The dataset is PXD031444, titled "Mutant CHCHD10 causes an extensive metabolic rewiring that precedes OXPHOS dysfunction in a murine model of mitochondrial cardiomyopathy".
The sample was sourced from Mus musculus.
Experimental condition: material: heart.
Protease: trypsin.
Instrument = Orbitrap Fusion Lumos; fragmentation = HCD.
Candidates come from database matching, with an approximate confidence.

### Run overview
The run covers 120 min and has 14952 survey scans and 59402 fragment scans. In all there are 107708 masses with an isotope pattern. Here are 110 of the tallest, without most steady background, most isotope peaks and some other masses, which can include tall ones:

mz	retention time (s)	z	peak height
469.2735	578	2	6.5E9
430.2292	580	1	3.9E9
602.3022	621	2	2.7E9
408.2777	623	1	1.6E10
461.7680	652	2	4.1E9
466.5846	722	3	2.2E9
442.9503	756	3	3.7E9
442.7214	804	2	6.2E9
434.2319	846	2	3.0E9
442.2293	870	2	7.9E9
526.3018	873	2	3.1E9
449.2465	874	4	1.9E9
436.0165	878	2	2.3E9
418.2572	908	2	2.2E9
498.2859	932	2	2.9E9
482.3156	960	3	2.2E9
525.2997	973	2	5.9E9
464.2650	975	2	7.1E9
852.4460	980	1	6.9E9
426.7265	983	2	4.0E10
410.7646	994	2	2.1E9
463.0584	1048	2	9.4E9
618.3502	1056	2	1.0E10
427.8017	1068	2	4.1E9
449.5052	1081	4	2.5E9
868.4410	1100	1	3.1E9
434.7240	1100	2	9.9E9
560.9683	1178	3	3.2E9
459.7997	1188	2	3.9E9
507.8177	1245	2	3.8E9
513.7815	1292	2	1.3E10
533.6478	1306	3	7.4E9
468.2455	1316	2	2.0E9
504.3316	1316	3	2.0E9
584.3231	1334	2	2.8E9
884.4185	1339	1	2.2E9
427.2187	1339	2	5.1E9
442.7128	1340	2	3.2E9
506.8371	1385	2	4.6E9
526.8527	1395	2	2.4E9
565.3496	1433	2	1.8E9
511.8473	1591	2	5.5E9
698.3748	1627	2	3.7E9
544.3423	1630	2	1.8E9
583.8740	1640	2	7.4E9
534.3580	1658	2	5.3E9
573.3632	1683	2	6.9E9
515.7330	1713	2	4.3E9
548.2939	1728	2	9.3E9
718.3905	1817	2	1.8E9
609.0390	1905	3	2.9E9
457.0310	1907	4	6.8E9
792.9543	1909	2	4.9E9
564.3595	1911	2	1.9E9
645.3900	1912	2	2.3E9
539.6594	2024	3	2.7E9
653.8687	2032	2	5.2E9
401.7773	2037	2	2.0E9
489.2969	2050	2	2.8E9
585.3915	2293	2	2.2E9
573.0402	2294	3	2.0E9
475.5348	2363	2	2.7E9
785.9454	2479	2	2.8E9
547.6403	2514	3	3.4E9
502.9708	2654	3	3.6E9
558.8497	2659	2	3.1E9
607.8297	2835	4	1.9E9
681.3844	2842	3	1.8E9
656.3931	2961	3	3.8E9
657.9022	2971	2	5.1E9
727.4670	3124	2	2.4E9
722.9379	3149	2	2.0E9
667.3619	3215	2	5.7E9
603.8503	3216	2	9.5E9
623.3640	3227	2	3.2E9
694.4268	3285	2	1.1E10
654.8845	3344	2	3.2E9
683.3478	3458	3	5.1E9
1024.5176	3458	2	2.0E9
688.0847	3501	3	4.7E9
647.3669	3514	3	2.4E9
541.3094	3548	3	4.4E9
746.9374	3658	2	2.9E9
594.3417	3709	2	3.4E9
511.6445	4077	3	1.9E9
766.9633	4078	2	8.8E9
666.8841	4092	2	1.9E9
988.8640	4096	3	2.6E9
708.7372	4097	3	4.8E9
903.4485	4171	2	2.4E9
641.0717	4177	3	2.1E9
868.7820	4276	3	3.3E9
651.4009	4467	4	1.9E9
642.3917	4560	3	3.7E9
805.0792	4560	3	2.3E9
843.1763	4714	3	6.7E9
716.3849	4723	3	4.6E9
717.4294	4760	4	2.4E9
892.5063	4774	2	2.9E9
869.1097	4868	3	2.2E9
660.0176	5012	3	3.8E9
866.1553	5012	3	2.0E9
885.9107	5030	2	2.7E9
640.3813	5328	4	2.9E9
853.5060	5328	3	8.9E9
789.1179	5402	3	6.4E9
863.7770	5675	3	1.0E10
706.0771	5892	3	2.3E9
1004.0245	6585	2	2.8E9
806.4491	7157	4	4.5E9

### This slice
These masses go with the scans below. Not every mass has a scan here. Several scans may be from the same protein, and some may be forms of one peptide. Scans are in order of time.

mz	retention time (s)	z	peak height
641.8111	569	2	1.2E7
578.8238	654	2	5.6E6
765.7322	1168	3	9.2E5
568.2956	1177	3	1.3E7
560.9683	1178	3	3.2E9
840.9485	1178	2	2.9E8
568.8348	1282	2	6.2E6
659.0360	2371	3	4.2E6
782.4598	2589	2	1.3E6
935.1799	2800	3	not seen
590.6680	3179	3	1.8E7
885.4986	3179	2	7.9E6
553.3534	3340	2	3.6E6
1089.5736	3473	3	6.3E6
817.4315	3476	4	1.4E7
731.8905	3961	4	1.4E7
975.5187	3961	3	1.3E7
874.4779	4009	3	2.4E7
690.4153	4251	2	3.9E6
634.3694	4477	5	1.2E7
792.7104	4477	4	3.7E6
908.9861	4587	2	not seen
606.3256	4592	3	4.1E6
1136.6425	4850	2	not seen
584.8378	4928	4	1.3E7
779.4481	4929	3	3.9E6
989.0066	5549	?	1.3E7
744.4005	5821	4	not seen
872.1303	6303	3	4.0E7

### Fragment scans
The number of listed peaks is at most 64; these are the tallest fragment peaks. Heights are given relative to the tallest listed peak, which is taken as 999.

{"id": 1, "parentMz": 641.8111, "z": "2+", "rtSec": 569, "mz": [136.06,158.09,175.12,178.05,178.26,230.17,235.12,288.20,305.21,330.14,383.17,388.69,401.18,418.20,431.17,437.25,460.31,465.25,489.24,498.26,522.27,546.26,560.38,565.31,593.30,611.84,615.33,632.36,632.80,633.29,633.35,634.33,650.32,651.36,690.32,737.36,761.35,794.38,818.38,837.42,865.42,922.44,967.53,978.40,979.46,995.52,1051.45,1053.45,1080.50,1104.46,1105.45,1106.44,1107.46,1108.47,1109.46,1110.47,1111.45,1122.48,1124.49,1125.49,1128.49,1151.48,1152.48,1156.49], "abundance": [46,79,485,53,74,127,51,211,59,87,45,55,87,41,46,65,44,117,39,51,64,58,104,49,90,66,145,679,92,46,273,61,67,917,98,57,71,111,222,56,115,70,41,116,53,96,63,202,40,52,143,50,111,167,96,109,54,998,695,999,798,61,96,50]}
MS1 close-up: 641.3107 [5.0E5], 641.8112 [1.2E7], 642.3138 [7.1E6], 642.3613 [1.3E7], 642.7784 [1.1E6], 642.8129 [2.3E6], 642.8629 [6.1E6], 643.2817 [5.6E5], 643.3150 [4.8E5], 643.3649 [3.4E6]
Possible sequences:
* [TMTpro]-C[Carbamidomethyl]GAGSGAGGER | 0.99
Protein: Alpha-1-syntrophin (Snta1, Q61234)
Fragment ions:
| m/z | ion |
|---|---|
| 175.12 | y1 |
| 418.20 | y4 |
| 489.24 | y5 |
| 546.26 | y6 |
| 633.29 | y7 |
| 690.32 | y8 |
| 761.35 | y9 |
| 818.38 | y10 |
| 465.25 | b1 |
| 522.27 | b2 |
| 593.30 | b3 |
| 650.32 | b4 |
| 737.36 | b5 |
| 794.38 | b6 |
| 865.42 | b7 |
| 922.44 | b8 |
| 979.46 | b9 |
| 158.09 | y1-NH3 |
| 401.18 | y4-NH3 |
| 437.25 | a1 |
| 565.31 | a3 |
| 837.42 | a7 |
| 632.80 | precursor-H2O²⁺ |
| 305.21 | intact tag |

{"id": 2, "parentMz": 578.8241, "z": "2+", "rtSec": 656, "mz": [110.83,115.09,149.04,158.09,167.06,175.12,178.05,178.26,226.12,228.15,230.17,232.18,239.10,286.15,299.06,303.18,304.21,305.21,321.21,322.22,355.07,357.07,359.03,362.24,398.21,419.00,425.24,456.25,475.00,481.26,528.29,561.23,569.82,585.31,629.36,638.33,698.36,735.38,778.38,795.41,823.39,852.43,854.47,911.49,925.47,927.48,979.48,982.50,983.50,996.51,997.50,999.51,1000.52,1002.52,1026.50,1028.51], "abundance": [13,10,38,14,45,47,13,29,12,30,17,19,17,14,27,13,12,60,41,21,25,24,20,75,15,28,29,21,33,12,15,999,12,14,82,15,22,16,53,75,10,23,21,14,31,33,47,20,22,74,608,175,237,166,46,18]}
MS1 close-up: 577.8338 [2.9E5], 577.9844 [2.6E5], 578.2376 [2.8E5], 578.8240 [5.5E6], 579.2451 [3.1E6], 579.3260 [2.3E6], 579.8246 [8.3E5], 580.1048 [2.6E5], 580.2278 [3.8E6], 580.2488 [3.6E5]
Possible sequences:
* [TMTpro]-GPP[Oxidation]GPQGAR | 0.40
Protein: Collagen alpha-1(I) chain (Col1a1, P11087) (or a close relative), if the peptide is right
Fragment ions:
| m/z | ion |
|---|---|
| 175.12 | y1 |
| 303.18 | y3 |
| 528.29 | y5 |
| 585.31 | y6 |
| 698.36 | y7 |
| 795.41 | y8 |
| 398.21 | y8²⁺ |
| 362.24 | b1 |
| 629.36 | b4 |
| 854.47 | b6 |
| 911.49 | b7 |
| 158.09 | y1-NH3 |
| 286.15 | y3-NH3 |
| 778.38 | y8-NH3 |
| 569.82 | precursor-H2O²⁺ |
| 305.21 | intact tag |

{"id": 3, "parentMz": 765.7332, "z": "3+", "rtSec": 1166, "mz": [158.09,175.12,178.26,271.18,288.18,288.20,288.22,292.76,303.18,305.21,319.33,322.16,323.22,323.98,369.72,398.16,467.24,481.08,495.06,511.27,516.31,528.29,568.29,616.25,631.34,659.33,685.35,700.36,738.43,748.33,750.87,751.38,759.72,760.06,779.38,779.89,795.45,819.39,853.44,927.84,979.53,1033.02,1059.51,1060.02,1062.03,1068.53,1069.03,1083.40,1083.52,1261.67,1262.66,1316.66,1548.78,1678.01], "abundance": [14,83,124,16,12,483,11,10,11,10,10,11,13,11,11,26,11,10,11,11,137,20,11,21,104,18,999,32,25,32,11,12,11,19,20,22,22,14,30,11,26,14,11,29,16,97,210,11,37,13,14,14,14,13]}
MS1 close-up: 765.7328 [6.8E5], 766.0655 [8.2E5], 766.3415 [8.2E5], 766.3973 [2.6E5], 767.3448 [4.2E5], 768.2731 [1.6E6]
Possible sequences:
* [TMTpro]-NGDRGETGPAGP[Oxidation]AGPIGPAGAR | 0.40
Protein: Collagen alpha-1(I) chain (Col1a1, P11087), if the peptide is right
Fragment ions:
| m/z | ion |
|---|---|
| 175.12 | y1 |
| 303.18 | y3 |
| 528.29 | y6 |
| 738.43 | y8 |
| 369.72 | y8²⁺ |
| 795.45 | y9 |
| 979.53 | y11 |
| 1261.67 | y15 |
| 631.34 | y15²⁺ |
| 1548.78 | y18 |
| 467.24 | b6²⁺ |
| 1316.66 | b11 |
| 750.87 | b13²⁺ |
| 779.38 | b14²⁺ |
| 158.09 | y1-NH3 |
| 511.27 | y6-NH3 |
| 759.72 | precursor-H2O³⁺ |
| 760.06 | precursor-NH3³⁺ |
| 305.21 | intact tag |
| 751.38 | b13²⁺ iso1 |
| 779.89 | b14²⁺ iso1 |

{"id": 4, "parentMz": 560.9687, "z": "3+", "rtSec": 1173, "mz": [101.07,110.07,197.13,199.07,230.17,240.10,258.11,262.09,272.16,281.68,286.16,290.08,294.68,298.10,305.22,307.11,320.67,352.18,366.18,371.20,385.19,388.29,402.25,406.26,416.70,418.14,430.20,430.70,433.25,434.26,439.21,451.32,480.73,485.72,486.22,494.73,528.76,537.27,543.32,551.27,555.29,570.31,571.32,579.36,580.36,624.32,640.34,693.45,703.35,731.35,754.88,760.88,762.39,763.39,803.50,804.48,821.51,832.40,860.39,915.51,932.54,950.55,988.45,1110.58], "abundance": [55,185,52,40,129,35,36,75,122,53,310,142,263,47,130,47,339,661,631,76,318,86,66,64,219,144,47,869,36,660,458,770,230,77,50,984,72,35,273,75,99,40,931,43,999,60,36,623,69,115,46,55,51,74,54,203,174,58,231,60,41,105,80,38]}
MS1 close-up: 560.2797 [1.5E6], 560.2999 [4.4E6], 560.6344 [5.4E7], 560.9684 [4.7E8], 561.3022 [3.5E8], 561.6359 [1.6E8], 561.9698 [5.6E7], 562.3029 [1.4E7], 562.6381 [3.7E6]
Possible sequences:
* [TMTpro]-EHC[Carbamidomethyl]EQLEK[TMTpro] | 0.99
Protein: Cytochrome b-c1 complex subunit 6, mitochondrial (Uqcrh, P99028)
Fragment ions:
| m/z | ion |
|---|---|
| 451.32 | y1 |
| 580.36 | y2 |
| 693.45 | y3 |
| 821.51 | y4 |
| 950.55 | y5 |
| 1110.58 | y6 |
| 624.32 | y7²⁺ |
| 434.26 | b1 |
| 571.32 | b2 |
| 286.16 | b2²⁺ |
| 731.35 | b3 |
| 366.18 | b3²⁺ |
| 860.39 | b4 |
| 430.70 | b4²⁺ |
| 988.45 | b5 |
| 494.73 | b5²⁺ |
| 551.27 | b6²⁺ |
| 281.68 | y2-H2O²⁺ |
| 803.50 | y4-H2O |
| 804.48 | y4-NH3 |
| 402.25 | y4-H2O²⁺ |
| 932.54 | y5-H2O |
| 485.72 | b5-H2O²⁺ |
| 486.22 | b5-NH3²⁺ |
| 406.26 | a1 |
| 543.32 | a2 |
| 703.35 | a3 |
| 832.40 | a4 |
| 555.29 | precursor-NH3³⁺ |
| 240.10 | internal EQ-H2O |
| 258.11 | internal EQ |
| 262.09 | internal C[Carbamidomethyl]E-CO |
| 290.08 | internal C[Carbamidomethyl]E |
| 298.10 | internal HC[Carbamidomethyl] |
| 371.20 | internal EQL |
| 418.14 | internal C[Carbamidomethyl]EQ |
| 101.07 | imm(Q) |
| 110.07 | imm(H) |
| 305.22 | intact tag |

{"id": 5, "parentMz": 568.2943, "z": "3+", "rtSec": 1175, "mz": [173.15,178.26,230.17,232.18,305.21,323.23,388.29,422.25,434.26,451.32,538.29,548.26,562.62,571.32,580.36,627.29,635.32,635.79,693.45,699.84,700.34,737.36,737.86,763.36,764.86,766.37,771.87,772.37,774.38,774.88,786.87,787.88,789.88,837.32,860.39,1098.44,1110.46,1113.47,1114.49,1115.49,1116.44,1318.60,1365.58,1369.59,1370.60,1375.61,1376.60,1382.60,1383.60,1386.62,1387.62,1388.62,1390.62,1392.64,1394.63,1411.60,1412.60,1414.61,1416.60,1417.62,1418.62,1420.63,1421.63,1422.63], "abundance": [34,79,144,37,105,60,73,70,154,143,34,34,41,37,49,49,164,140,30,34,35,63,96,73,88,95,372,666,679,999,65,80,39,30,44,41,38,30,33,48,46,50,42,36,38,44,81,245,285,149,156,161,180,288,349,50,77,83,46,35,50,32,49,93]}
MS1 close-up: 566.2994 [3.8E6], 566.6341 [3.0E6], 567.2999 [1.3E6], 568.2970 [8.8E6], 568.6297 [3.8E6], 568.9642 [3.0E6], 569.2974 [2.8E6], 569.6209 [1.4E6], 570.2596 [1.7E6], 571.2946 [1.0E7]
Possible sequences: unidentified

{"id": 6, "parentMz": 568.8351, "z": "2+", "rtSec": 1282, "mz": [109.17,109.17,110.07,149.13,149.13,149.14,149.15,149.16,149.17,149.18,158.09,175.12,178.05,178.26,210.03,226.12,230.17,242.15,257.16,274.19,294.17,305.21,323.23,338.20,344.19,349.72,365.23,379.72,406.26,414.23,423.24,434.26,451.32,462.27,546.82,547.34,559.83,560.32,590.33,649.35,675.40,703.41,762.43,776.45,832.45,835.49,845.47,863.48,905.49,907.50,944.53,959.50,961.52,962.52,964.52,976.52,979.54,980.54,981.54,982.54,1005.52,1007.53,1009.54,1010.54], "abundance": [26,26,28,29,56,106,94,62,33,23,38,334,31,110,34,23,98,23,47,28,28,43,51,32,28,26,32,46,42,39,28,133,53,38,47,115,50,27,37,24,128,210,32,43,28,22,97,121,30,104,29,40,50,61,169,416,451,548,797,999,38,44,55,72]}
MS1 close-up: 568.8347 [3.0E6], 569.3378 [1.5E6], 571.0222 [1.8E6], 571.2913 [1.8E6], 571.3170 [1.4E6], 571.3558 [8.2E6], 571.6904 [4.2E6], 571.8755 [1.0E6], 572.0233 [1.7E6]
Possible sequences:
* [TMTpro]-EIQTSVR | 0.99
Protein: Histone H2B type 2-E (H2bc21, Q64524)
Fragment ions:
| m/z | ion |
|---|---|
| 175.12 | y1 |
| 274.19 | y2 |
| 462.27 | y4 |
| 590.33 | y5 |
| 703.41 | y6 |
| 434.26 | b1 |
| 547.34 | b2 |
| 675.40 | b3 |
| 776.45 | b4 |
| 863.48 | b5 |
| 158.09 | y1-NH3 |
| 257.16 | y2-NH3 |
| 344.19 | y3-NH3 |
| 845.47 | b5-H2O |
| 944.53 | b6-H2O |
| 406.26 | a1 |
| 835.49 | a5 |
| 559.83 | precursor-H2O²⁺ |
| 560.32 | precursor-NH3²⁺ |
| 305.21 | intact tag |

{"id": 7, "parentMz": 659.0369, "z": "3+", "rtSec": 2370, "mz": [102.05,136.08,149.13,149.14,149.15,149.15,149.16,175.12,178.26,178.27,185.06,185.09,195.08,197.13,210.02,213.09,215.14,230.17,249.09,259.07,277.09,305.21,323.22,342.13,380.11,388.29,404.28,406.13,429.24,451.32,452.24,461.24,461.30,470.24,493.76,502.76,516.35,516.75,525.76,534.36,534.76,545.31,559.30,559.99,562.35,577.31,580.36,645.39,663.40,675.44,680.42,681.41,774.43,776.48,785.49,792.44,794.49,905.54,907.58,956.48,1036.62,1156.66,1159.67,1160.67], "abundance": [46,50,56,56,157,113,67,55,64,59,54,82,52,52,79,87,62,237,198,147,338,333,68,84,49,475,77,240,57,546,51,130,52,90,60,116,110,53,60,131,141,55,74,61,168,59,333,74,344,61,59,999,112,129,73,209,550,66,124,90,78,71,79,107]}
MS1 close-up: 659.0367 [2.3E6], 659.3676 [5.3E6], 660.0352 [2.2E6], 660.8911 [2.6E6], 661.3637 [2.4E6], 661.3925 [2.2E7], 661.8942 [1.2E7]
Possible sequences:
* M[Oxidation]EETK[TMTpro]ELITEK[TMTpro] | 0.99
Protein: Protein FAM210A (Fam210a, Q8BGY7)
Fragment ions:
| m/z | ion |
|---|---|
| 451.32 | y1 |
| 580.36 | y2 |
| 681.41 | y3 |
| 794.49 | y4 |
| 907.58 | y5 |
| 1036.62 | y6 |
| 785.49 | y8²⁺ |
| 277.09 | b2 |
| 406.13 | b3 |
| 470.24 | b5²⁺ |
| 534.76 | b6²⁺ |
| 562.35 | y2-H2O |
| 663.40 | y3-H2O |
| 776.48 | y4-H2O |
| 213.09 | b2-CH4SO |
| 259.07 | b2-H2O |
| 342.13 | b3-CH4SO |
| 461.24 | b5-H2O²⁺ |
| 525.76 | b6-H2O²⁺ |
| 249.09 | a2 |
| 197.13 | internal IT-H2O |
| 215.14 | internal IT |
| 516.35 | internal TK[TMTpro]-H2O |
| 534.36 | internal TK[TMTpro] |
| 675.44 | internal K[TMTpro]EL |
| 792.44 | internal EETK[TMTpro] |
| 102.05 | imm(E) |
| 305.21 | intact tag |

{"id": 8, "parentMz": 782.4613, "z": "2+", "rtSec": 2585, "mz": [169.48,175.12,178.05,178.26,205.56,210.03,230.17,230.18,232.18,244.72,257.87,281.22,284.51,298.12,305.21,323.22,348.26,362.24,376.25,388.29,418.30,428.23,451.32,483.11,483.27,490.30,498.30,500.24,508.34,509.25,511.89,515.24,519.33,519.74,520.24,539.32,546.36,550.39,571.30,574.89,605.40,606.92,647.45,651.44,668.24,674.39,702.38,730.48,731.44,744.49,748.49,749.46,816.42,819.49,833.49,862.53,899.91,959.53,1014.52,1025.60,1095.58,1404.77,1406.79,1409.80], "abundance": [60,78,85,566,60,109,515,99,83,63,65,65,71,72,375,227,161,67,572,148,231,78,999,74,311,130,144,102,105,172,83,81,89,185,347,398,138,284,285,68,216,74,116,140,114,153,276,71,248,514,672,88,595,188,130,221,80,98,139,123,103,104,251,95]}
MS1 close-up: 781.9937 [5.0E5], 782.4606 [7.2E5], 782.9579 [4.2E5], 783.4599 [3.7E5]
Possible sequences:
* [TMTpro]-AYYNPTVK[TMTpro] | 0.90
Protein: Disintegrin and metalloproteinase domain-containing protein 17 (Adam17, Q9Z0F8)
Fragment ions:
| m/z | ion |
|---|---|
| 451.32 | y1 |
| 550.39 | y2 |
| 651.44 | y3 |
| 748.49 | y4 |
| 862.53 | y5 |
| 1025.60 | y6 |
| 376.25 | b1 |
| 539.32 | b2 |
| 702.38 | b3 |
| 816.42 | b4 |
| 1014.52 | b6 |
| 730.48 | y4-H2O |
| 1095.58 | b7-H2O |
| 348.26 | a1 |
| 674.39 | a3 |
| 305.21 | intact tag |

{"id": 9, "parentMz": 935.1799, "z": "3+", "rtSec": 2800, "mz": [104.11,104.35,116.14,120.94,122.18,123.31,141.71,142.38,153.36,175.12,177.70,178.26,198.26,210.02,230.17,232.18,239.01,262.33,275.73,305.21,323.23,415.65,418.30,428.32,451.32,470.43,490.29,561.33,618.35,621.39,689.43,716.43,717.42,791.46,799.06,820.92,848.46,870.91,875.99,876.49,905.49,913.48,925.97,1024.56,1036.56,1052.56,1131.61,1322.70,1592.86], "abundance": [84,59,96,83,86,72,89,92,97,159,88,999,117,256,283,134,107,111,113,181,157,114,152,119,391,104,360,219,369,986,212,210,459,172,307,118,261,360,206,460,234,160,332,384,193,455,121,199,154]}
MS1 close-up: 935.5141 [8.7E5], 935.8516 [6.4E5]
Possible sequences:
* [TMTpro]-GQAGVMGFP[Oxidation]GP[Oxidation]K[TMTpro]GTAGEP[Oxidation]GK[TMTpro] | 0.75
Protein: Collagen alpha-1(I) chain (Col1a1, P11087), if the peptide is right
Fragment ions:
| m/z | ion |
|---|---|
| 451.32 | y1 |
| 621.39 | y3 |
| 1036.56 | y8 |
| 791.46 | y10²⁺ |
| 876.49 | y12²⁺ |
| 490.29 | b2 |
| 561.33 | b3 |
| 618.35 | b4 |
| 717.42 | b5 |
| 848.46 | b6 |
| 905.49 | b7 |
| 1052.56 | b8 |
| 689.43 | a5 |
| 1024.56 | a8 |
| 716.43 | internal P[Oxidation]GP[Oxidation]K[TMTpro] |
| 305.21 | intact tag |

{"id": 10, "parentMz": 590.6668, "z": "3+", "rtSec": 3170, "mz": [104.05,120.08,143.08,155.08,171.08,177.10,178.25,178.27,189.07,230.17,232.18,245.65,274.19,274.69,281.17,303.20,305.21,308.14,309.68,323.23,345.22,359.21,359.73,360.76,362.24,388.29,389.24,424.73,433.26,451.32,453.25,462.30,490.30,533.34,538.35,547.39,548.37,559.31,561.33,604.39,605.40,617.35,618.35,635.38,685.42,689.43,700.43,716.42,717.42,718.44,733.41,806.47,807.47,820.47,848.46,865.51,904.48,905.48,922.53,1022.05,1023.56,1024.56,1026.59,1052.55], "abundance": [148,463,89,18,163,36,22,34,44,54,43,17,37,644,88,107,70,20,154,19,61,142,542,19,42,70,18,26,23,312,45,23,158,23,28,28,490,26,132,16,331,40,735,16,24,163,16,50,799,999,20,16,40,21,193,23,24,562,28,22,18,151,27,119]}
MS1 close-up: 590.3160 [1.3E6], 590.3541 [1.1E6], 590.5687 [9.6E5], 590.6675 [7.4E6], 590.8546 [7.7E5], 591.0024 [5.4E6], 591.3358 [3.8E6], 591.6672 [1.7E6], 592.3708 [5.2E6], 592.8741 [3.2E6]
Possible sequences:
* [TMTpro]-GQAGVMGFP[Oxidation]GPK[TMTpro] | 0.99
Protein: Collagen alpha-1(I) chain (Col1a1, P11087)
Fragment ions:
| m/z | ion |
|---|---|
| 451.32 | y1 |
| 548.37 | y2 |
| 274.69 | y2²⁺ |
| 605.40 | y3 |
| 303.20 | y3²⁺ |
| 718.44 | y4 |
| 359.73 | y4²⁺ |
| 865.51 | y5 |
| 433.26 | y5²⁺ |
| 922.53 | y6 |
| 362.24 | b1 |
| 490.30 | b2 |
| 561.33 | b3 |
| 618.35 | b4 |
| 717.42 | b5 |
| 848.46 | b6 |
| 905.48 | b7 |
| 1052.55 | b8 |
| 700.43 | y4-H2O |
| 462.30 | a2 |
| 533.34 | a3 |
| 689.43 | a5 |
| 820.47 | a6 |
| 1024.56 | a8 |
| 143.08 | internal P[Oxidation]G-CO |
| 155.08 | internal GP |
| 171.08 | internal P[Oxidation]G |
| 189.07 | internal MG |
| 104.05 | imm(M) |
| 120.08 | imm(F) |
| 305.21 | intact tag |

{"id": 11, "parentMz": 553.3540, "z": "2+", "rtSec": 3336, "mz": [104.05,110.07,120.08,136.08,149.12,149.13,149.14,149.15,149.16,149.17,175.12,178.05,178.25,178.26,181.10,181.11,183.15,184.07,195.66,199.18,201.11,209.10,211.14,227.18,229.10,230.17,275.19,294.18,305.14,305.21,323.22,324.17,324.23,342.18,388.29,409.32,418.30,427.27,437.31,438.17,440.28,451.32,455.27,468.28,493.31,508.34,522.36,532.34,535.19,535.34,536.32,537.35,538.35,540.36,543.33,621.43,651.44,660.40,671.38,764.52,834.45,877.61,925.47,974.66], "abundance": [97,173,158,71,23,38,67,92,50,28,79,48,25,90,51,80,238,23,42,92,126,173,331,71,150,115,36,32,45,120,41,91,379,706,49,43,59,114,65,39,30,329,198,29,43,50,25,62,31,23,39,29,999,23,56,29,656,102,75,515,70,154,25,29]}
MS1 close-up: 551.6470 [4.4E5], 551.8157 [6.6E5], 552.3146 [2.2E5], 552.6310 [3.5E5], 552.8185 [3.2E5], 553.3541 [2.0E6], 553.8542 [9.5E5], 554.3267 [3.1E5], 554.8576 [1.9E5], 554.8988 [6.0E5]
Possible sequences:
* MPILISK[TMTpro] | 0.99
Protein: Alpha-1-syntrophin (Snta1, Q61234) (or a close relative)
Fragment ions:
| m/z | ion |
|---|---|
| 451.32 | y1 |
| 538.35 | y2 |
| 651.44 | y3 |
| 764.52 | y4 |
| 877.61 | y5 |
| 974.66 | y6 |
| 229.10 | b2 |
| 342.18 | b3 |
| 455.27 | b4 |
| 324.17 | b3-H2O |
| 201.11 | a2 |
| 427.27 | a4 |
| 183.15 | internal PI-CO |
| 199.18 | internal IL-CO |
| 211.14 | internal PI |
| 227.18 | internal IL |
| 324.23 | internal PIL |
| 437.31 | internal PILI |
| 104.05 | imm(M) |
| 305.21 | intact tag |

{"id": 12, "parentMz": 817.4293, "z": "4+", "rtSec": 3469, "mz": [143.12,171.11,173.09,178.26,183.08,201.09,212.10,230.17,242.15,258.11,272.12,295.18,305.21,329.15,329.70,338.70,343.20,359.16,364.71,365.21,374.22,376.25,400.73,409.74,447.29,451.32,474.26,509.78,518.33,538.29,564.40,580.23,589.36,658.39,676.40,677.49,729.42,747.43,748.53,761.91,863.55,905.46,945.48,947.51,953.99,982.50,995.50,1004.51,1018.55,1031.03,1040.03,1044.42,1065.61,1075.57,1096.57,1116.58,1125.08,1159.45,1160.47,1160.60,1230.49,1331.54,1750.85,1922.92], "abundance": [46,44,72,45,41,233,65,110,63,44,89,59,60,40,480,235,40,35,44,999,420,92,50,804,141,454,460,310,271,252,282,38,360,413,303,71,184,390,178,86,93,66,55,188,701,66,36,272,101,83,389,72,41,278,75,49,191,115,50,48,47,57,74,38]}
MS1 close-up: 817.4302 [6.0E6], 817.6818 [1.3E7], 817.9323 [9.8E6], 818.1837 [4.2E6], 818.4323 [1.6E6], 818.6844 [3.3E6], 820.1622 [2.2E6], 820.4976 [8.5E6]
Possible sequences:
* [TMTpro]-AAAASAAEAGIATPGTEGERDSDDALLK[TMTpro] | 0.99
Protein: a variant or close relative of 26S proteasome non-ATPase regulatory subunit 4 (Psmd4, O35226)
Fragment ions:
| m/z | ion |
|---|---|
| 451.32 | y1 |
| 564.40 | y2 |
| 677.49 | y3 |
| 748.53 | y4 |
| 863.55 | y5 |
| 1065.61 | y7 |
| 761.91 | y11²⁺ |
| 905.46 | y14²⁺ |
| 953.99 | y15²⁺ |
| 1004.51 | y16²⁺ |
| 1040.03 | y17²⁺ |
| 1096.57 | y18²⁺ |
| 1125.08 | y19²⁺ |
| 1160.60 | y20²⁺ |
| 376.25 | b1 |
| 447.29 | b2 |
| 518.33 | b3 |
| 589.36 | b4 |
| 676.40 | b5 |
| 747.43 | b6 |
| 947.51 | b8 |
| 1018.55 | b9 |
| 1075.57 | b10 |
| 945.48 | y15-NH3²⁺ |
| 995.50 | y16-H2O²⁺ |
| 1031.03 | y17-H2O²⁺ |
| 1116.58 | y19-NH3²⁺ |
| 658.39 | b5-H2O |
| 729.42 | b6-H2O |
| 143.12 | internal GI-CO |
| 171.11 | internal GI |
| 173.09 | internal AT |
| 183.08 | internal AE-H2O |
| 201.09 | internal AE |
| 242.15 | internal AGI |
| 258.11 | internal EAG |
| 272.12 | internal AAE |
| 329.15 | internal AEAG |
| 343.20 | internal GIAT |
| 359.16 | internal SAAE |
| 305.21 | intact tag |

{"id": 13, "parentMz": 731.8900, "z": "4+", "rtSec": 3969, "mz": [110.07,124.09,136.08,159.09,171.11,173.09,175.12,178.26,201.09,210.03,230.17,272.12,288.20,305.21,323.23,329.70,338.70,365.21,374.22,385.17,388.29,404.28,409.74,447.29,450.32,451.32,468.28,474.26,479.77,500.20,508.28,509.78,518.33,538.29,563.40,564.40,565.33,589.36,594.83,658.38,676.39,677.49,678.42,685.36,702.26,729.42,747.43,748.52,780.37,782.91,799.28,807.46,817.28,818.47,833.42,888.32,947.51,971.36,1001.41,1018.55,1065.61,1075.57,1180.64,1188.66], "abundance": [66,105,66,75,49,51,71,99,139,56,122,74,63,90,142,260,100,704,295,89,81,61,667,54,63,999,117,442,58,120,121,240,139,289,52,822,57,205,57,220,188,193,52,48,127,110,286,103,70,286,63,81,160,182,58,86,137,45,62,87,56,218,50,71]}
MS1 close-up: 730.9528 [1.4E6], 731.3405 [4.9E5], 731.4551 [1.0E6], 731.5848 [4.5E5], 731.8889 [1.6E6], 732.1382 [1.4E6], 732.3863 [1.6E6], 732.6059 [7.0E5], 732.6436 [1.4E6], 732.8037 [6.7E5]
Possible sequences:
* [TMTpro]-AAAASAAEAGIATPGTEDSDDALLK[TMTpro] | 0.99
Protein: 26S proteasome non-ATPase regulatory subunit 4 (Psmd4, O35226)
Fragment ions:
| m/z | ion |
|---|---|
| 451.32 | y1 |
| 564.40 | y2 |
| 677.49 | y3 |
| 748.52 | y4 |
| 1065.61 | y7 |
| 1180.64 | y8 |
| 782.91 | y12²⁺ |
| 833.42 | y13²⁺ |
| 447.29 | b2 |
| 518.33 | b3 |
| 589.36 | b4 |
| 676.39 | b5 |
| 747.43 | b6 |
| 818.47 | b7 |
| 947.51 | b8 |
| 1018.55 | b9 |
| 1075.57 | b10 |
| 1188.66 | b11 |
| 658.38 | b5-H2O |
| 729.42 | b6-H2O |
| 171.11 | internal GI |
| 173.09 | internal AT |
| 201.09 | internal AE |
| 272.12 | internal AAE |
| 385.17 | internal PGTE |
| 500.20 | internal PGTED |
| 305.21 | intact tag |

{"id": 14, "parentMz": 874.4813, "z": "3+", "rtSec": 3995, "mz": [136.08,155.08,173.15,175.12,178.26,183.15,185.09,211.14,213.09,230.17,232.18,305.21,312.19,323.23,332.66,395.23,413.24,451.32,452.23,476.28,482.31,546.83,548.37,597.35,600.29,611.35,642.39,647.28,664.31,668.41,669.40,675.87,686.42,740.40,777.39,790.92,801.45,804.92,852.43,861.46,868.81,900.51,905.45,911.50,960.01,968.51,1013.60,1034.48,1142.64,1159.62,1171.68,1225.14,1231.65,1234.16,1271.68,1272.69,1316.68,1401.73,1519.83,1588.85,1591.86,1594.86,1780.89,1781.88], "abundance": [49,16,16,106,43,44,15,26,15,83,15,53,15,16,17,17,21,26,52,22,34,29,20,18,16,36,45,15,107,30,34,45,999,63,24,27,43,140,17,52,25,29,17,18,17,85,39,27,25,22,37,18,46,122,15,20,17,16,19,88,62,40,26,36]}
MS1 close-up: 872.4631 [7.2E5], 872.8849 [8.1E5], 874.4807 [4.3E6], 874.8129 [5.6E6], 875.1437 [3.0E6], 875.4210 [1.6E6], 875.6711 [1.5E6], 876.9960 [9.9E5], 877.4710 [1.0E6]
Possible sequences:
* [TMTpro]-PK[TMTpro]EEEEEELVDPLTTVR | 0.99
Protein: Cytochrome b-c1 complex subunit 6, mitochondrial (Uqcrh, P99028)
Fragment ions:
| m/z | ion |
|---|---|
| 175.12 | y1 |
| 476.28 | y4 |
| 686.42 | y6 |
| 801.45 | y7 |
| 900.51 | y8 |
| 1013.60 | y9 |
| 1142.64 | y10 |
| 1271.68 | y11 |
| 482.31 | b3²⁺ |
| 546.83 | b4²⁺ |
| 611.35 | b5²⁺ |
| 675.87 | b6²⁺ |
| 740.40 | b7²⁺ |
| 804.92 | b8²⁺ |
| 861.46 | b9²⁺ |
| 968.51 | b11²⁺ |
| 668.41 | y6-H2O |
| 669.40 | y6-NH3 |
| 183.15 | internal PL-CO |
| 185.09 | internal DP-CO |
| 211.14 | internal PL |
| 213.09 | internal DP |
| 312.19 | internal PLT |
| 413.24 | internal PLTT |
| 305.21 | intact tag |
| 1272.69 | y11 iso1 |

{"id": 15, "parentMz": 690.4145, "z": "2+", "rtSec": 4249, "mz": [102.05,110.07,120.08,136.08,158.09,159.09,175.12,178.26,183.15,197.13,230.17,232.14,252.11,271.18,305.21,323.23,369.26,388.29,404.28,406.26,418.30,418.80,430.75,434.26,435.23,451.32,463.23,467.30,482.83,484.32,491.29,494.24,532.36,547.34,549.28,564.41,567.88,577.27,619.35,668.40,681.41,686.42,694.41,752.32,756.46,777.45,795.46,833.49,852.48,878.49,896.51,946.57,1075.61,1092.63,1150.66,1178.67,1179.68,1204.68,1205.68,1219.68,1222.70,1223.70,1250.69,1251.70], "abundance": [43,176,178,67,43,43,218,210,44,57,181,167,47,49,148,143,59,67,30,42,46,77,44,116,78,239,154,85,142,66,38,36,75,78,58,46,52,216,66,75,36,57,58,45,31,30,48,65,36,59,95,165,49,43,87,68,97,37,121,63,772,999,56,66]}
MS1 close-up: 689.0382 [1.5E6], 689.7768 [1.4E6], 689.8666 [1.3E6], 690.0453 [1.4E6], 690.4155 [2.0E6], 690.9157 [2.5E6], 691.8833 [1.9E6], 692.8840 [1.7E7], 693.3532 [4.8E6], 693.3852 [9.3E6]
Possible sequences:
* [TMTpro]-ELFTTPVLR | 0.99
Protein: High affinity immunoglobulin gamma Fc receptor I (Fcgr1, P26151)
Fragment ions:
| m/z | ion |
|---|---|
| 175.12 | y1 |
| 484.32 | y4 |
| 686.42 | y6 |
| 833.49 | y7 |
| 946.57 | y8 |
| 434.26 | b1 |
| 547.34 | b2 |
| 694.41 | b3 |
| 795.46 | b4 |
| 896.51 | b5 |
| 1092.63 | b7 |
| 158.09 | y1-NH3 |
| 271.18 | y2-NH3 |
| 369.26 | y3-H2O |
| 467.30 | y4-NH3 |
| 777.45 | b4-H2O |
| 878.49 | b5-H2O |
| 406.26 | a1 |
| 681.41 | precursor-H2O²⁺ |
| 102.05 | imm(E) |
| 120.08 | imm(F) |
| 305.21 | intact tag |

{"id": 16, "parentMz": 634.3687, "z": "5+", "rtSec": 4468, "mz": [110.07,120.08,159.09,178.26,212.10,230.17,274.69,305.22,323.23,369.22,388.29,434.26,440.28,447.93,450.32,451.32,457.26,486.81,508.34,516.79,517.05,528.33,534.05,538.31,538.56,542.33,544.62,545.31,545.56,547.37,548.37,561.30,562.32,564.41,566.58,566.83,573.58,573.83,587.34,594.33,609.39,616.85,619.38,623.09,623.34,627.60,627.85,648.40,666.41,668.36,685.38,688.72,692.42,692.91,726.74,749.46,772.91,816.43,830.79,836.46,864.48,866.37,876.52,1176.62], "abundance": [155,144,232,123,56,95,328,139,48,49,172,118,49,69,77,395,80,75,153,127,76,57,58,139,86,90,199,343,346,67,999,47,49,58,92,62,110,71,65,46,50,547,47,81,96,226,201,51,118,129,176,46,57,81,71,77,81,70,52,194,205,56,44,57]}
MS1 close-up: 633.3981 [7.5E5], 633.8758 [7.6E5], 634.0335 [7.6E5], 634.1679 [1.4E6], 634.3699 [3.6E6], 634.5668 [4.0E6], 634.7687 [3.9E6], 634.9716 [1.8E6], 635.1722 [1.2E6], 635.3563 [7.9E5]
Possible sequences:
* [TMTpro]-EFRLPIGN[Deamidated]HFDK[TMTpro]NITDIPK[TMTpro] | 0.90
Protein: NADH dehydrogenase [ubiquinone] 1 alpha subcomplex assembly factor 4 (Ndufaf4, Q9D1H6)
Fragment ions:
| m/z | ion |
|---|---|
| 451.32 | y1 |
| 548.37 | y2 |
| 274.69 | y2²⁺ |
| 434.26 | b1 |
| 369.22 | b3²⁺ |
| 616.85 | b8²⁺ |
| 685.38 | b9²⁺ |
| 457.26 | b9³⁺ |
| 816.43 | b11²⁺ |
| 544.62 | b11³⁺ |
| 688.72 | b12³⁺ |
| 726.74 | b13³⁺ |
| 836.46 | b16³⁺ |
| 110.07 | imm(H) |
| 120.08 | imm(F) |
| 305.22 | intact tag |

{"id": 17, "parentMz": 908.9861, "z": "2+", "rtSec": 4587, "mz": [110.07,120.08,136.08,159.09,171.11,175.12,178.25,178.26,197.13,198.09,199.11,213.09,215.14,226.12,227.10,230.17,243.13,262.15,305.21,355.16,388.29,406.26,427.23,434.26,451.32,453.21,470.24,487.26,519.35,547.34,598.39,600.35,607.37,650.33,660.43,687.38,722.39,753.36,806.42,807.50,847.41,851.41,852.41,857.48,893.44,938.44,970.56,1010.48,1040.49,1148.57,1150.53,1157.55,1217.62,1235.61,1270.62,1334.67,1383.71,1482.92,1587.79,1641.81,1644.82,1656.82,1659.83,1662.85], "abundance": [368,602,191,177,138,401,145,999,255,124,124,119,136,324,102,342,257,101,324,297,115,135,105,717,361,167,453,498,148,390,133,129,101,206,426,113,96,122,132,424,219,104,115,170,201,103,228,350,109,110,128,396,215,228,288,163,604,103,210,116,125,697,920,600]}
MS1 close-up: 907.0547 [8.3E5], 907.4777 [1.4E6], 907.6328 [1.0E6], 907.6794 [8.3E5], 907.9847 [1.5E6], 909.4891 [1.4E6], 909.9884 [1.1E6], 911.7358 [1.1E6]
Possible sequences:
* [TMTpro]-ELLFYC[Carbamidomethyl]SLPQSR | 0.99
Protein: Alpha-1-syntrophin (Snta1, Q61234)
Fragment ions:
| m/z | ion |
|---|---|
| 175.12 | y1 |
| 262.15 | y2 |
| 487.26 | y4 |
| 600.35 | y5 |
| 687.38 | y6 |
| 847.41 | y7 |
| 1010.48 | y8 |
| 1157.55 | y9 |
| 1270.62 | y10 |
| 1383.71 | y11 |
| 434.26 | b1 |
| 547.34 | b2 |
| 660.43 | b3 |
| 807.50 | b4 |
| 970.56 | b5 |
| 1217.62 | b7 |
| 470.24 | y4-NH3 |
| 406.26 | a1 |
| 519.35 | a2 |
| 226.12 | internal PQ |
| 120.08 | imm(F) |
| 136.08 | imm(Y) |
| 305.21 | intact tag |

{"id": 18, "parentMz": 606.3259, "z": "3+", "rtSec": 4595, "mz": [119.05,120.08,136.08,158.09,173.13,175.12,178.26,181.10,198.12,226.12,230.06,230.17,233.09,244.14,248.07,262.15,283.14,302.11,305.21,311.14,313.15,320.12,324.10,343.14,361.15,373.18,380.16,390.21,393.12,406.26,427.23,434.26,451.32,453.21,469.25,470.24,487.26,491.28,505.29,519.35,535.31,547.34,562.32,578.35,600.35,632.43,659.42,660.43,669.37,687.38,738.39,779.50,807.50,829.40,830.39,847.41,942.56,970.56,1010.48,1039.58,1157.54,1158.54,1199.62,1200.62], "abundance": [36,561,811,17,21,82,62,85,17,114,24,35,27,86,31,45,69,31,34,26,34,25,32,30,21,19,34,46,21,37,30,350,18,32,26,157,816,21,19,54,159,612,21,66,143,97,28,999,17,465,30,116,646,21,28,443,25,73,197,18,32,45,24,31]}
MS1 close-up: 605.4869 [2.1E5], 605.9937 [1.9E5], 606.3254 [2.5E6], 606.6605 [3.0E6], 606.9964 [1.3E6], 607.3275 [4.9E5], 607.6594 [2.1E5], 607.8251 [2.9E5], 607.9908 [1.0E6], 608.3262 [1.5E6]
The same neutral mass as scan 17, at another charge and at about the same time. Shared peaks include scan 17's y1, y2, y4, y5, y6, y7, y8 and y9.
Possible sequences:
* [TMTpro]-ELLFYC[Carbamidomethyl]SLPQSR | 0.99
Protein: Alpha-1-syntrophin (Snta1, Q61234)
Fragment ions:
| m/z | ion |
|---|---|
| 175.12 | y1 |
| 262.15 | y2 |
| 390.21 | y3 |
| 487.26 | y4 |
| 244.14 | y4²⁺ |
| 600.35 | y5 |
| 687.38 | y6 |
| 847.41 | y7 |
| 1010.48 | y8 |
| 1157.54 | y9 |
| 434.26 | b1 |
| 547.34 | b2 |
| 660.43 | b3 |
| 807.50 | b4 |
| 970.56 | b5 |
| 158.09 | y1-NH3 |
| 373.18 | y3-NH3 |
| 469.25 | y4-H2O |
| 470.24 | y4-NH3 |
| 669.37 | y6-H2O |
| 829.40 | y7-H2O |
| 830.39 | y7-NH3 |
| 1199.62 | b7-H2O |
| 406.26 | a1 |
| 519.35 | a2 |
| 632.43 | a3 |
| 779.50 | a4 |
| 942.56 | a5 |
| 198.12 | internal PQ-CO |
| 226.12 | internal PQ |
| 230.06 | internal C[Carbamidomethyl]S-H2O |
| 248.07 | internal C[Carbamidomethyl]S |
| 283.14 | internal FY-CO |
| 311.14 | internal FY |
| 313.15 | internal PQS |
| 324.10 | internal YC[Carbamidomethyl] |
| 343.14 | internal C[Carbamidomethyl]SL-H2O |
| 361.15 | internal C[Carbamidomethyl]SL |
| 120.08 | imm(F) |
| 136.08 | imm(Y) |
| 305.21 | intact tag |
| 1158.54 | y9 iso1 |
| 1200.62 | b7-H2O iso1 |

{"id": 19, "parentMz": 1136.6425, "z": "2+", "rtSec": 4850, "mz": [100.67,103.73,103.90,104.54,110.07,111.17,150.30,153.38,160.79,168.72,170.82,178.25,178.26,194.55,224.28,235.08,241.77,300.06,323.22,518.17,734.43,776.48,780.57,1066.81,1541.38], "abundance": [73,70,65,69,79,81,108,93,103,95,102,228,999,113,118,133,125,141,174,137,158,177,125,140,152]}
Possible sequences: no confident match

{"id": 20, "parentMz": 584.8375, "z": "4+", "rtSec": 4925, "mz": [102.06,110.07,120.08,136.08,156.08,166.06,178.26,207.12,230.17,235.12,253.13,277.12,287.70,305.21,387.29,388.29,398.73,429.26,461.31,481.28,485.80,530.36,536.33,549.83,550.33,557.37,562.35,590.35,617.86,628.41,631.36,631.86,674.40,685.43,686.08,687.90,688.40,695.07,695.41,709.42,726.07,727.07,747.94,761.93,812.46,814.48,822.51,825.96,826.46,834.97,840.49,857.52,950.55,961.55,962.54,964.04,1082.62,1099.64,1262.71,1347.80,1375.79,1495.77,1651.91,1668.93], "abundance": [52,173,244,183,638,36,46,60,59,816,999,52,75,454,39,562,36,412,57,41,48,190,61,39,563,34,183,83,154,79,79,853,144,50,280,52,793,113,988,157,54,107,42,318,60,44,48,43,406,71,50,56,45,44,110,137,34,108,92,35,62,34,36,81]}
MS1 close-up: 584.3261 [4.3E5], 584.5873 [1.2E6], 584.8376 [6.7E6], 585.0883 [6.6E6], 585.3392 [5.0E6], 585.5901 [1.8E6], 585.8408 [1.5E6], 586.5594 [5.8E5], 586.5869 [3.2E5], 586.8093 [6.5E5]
Possible sequences:
* [TMTpro]-LRAPDLEYLFEK[TMTpro]PH | 0.99
Protein: Succinate dehydrogenase assembly factor 2, mitochondrial (Sdhaf2, Q8C6I2)
Fragment ions:
| m/z | ion |
|---|---|
| 156.08 | y1 |
| 253.13 | y2 |
| 685.43 | y3 |
| 814.48 | y4 |
| 961.55 | y5 |
| 481.28 | y5²⁺ |
| 287.70 | b2²⁺ |
| 857.52 | b5 |
| 429.26 | b5²⁺ |
| 485.80 | b6²⁺ |
| 1099.64 | b7 |
| 550.33 | b7²⁺ |
| 1262.71 | b8 |
| 631.86 | b8²⁺ |
| 1375.79 | b9 |
| 688.40 | b9²⁺ |
| 761.93 | b10²⁺ |
| 1651.91 | b11 |
| 826.46 | b11²⁺ |
| 695.41 | b12³⁺ |
| 235.12 | y2-H2O |
| 398.73 | y4-H2O²⁺ |
| 557.37 | b2-NH3 |
| 628.41 | b3-NH3 |
| 840.49 | b5-NH3 |
| 1082.62 | b7-NH3 |
| 1347.80 | a9 |
| 277.12 | internal FE |
| 530.36 | internal K[TMTpro]P |
| 562.35 | internal EK[TMTpro] |
| 709.42 | internal FEK[TMTpro] |
| 822.51 | internal LFEK[TMTpro] |
| 102.06 | imm(E) |
| 110.07 | imm(H) |
| 120.08 | imm(F) |
| 136.08 | imm(Y) |
| 305.21 | intact tag |

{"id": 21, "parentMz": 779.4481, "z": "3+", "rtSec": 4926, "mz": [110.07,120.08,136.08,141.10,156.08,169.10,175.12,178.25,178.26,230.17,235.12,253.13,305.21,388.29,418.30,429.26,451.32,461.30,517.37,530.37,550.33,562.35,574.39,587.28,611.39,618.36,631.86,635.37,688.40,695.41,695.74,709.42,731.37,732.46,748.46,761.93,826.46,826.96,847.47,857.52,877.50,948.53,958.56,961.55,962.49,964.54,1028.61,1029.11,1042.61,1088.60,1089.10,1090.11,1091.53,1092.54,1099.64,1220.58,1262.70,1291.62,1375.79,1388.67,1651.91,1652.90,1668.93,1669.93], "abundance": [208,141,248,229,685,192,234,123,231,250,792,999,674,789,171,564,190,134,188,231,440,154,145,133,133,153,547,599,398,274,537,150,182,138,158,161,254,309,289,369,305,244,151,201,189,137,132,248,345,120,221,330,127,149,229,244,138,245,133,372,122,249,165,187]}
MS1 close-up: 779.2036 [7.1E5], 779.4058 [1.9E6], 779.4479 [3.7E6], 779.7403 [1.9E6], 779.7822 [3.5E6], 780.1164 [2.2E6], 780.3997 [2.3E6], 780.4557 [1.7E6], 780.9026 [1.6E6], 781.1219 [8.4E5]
Same neutral mass as scan 20, in a different charge state and at about the same time. Shared peaks include scan 20's b9, b9²⁺, b10²⁺, b11, b11²⁺, y1, y2 and y5.
Possible sequences:
* [TMTpro]-LRAPDLEYLFEK[TMTpro]PH | 0.99
Protein: Succinate dehydrogenase assembly factor 2, mitochondrial (Sdhaf2, Q8C6I2)
Fragment ions:
| m/z | ion |
|---|---|
| 156.08 | y1 |
| 253.13 | y2 |
| 961.55 | y5 |
| 418.30 | b1 |
| 574.39 | b2 |
| 857.52 | b5 |
| 429.26 | b5²⁺ |
| 1099.64 | b7 |
| 550.33 | b7²⁺ |
| 1262.70 | b8 |
| 631.86 | b8²⁺ |
| 1375.79 | b9 |
| 688.40 | b9²⁺ |
| 761.93 | b10²⁺ |
| 1651.91 | b11 |
| 826.46 | b11²⁺ |
| 1042.61 | b12²⁺ |
| 235.12 | y2-H2O |
| 709.42 | internal FEK[TMTpro] |
| 110.07 | imm(H) |
| 120.08 | imm(F) |
| 136.08 | imm(Y) |
| 305.21 | intact tag |
| 826.96 | b11²⁺ iso1 |

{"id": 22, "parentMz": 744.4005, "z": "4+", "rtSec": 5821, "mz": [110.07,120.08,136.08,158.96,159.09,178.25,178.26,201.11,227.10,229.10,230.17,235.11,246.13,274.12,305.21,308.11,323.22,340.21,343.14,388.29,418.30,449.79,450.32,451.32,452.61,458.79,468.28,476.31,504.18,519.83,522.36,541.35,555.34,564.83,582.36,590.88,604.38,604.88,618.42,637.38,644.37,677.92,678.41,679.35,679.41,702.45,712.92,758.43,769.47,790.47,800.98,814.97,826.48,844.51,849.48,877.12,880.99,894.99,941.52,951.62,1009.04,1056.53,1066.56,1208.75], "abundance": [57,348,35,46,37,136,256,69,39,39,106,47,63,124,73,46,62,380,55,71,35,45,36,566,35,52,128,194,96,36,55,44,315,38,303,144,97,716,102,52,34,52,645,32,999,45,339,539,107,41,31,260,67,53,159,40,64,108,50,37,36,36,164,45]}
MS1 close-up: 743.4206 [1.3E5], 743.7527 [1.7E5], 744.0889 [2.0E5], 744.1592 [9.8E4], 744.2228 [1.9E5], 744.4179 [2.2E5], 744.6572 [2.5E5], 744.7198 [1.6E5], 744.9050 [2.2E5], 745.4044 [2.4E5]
Possible sequences: no confident match

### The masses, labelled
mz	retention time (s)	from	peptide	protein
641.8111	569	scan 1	[TMTpro]-C[Carbamidomethyl]GAGSGAGGER	Snta1
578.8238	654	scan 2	[TMTpro]-GPP[Oxidation]GPQGAR (only a guess)	Col1a1 (or a close relative), if the peptide is right
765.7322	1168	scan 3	[TMTpro]-NGDRGETGPAGP[Oxidation]AGPIGPAGAR (only a guess)	Col1a1, if the peptide is right
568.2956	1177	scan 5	unlabelled	-
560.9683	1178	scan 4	[TMTpro]-EHC[Carbamidomethyl]EQLEK[TMTpro]	Uqcrh
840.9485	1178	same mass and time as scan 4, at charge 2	[TMTpro]-EHC[Carbamidomethyl]EQLEK[TMTpro]	Uqcrh
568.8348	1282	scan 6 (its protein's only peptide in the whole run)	[TMTpro]-EIQTSVR	H2bc21 (rests on one peptide)
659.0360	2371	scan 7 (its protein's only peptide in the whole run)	M[Oxidation]EETK[TMTpro]ELITEK[TMTpro]	Fam210a (rests on one peptide)
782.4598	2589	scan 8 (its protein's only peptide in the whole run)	[TMTpro]-AYYNPTVK[TMTpro]	Adam17 (rests on one peptide)
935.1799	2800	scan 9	[TMTpro]-GQAGVMGFP[Oxidation]GP[Oxidation]K[TMTpro]GTAGEP[Oxidation]GK[TMTpro] (uncertain)	Col1a1, if the peptide is right
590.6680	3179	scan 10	[TMTpro]-GQAGVMGFP[Oxidation]GPK[TMTpro]	Col1a1
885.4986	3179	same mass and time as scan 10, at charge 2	[TMTpro]-GQAGVMGFP[Oxidation]GPK[TMTpro]	Col1a1
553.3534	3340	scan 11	MPILISK[TMTpro]	Snta1 (or a close relative)
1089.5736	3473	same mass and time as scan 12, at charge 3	[TMTpro]-AAAASAAEAGIATPGTEGERDSDDALLK[TMTpro]	a variant or close relative of Psmd4
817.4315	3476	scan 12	[TMTpro]-AAAASAAEAGIATPGTEGERDSDDALLK[TMTpro]	a variant or close relative of Psmd4
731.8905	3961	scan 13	[TMTpro]-AAAASAAEAGIATPGTEDSDDALLK[TMTpro]	Psmd4
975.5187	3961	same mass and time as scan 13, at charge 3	[TMTpro]-AAAASAAEAGIATPGTEDSDDALLK[TMTpro]	Psmd4
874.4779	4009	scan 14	[TMTpro]-PK[TMTpro]EEEEEELVDPLTTVR	Uqcrh
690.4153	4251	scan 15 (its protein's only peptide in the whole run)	[TMTpro]-ELFTTPVLR	Fcgr1 (rests on one peptide)
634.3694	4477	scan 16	[TMTpro]-EFRLPIGN[Deamidated]HFDK[TMTpro]NITDIPK[TMTpro]	Ndufaf4
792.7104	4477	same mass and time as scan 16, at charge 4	[TMTpro]-EFRLPIGN[Deamidated]HFDK[TMTpro]NITDIPK[TMTpro]	Ndufaf4
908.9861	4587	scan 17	[TMTpro]-ELLFYC[Carbamidomethyl]SLPQSR	Snta1
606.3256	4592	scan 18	[TMTpro]-ELLFYC[Carbamidomethyl]SLPQSR	Snta1
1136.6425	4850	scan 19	unlabelled	-
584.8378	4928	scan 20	[TMTpro]-LRAPDLEYLFEK[TMTpro]PH	Sdhaf2
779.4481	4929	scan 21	[TMTpro]-LRAPDLEYLFEK[TMTpro]PH	Sdhaf2
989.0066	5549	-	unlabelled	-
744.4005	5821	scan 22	unlabelled	-
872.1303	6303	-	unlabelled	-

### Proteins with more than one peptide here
- Scans 1, 11, 17 and 18: 3 peptides of Alpha-1-syntrophin (Snta1, Q61234). These scans cover residues 17-27, 104-110 and 314-325 of its 503 residues. 1 of the peptides could also come from a close relative.
- Scans 4 and 14: 2 peptides of Cytochrome b-c1 complex subunit 6, mitochondrial (Uqcrh, P99028). These scans cover residues 16-40 of its 89 residues.
- Scans 12 and 13: 2 peptides of 26S proteasome non-ATPase regulatory subunit 4 (Psmd4, O35226) or of its close relatives.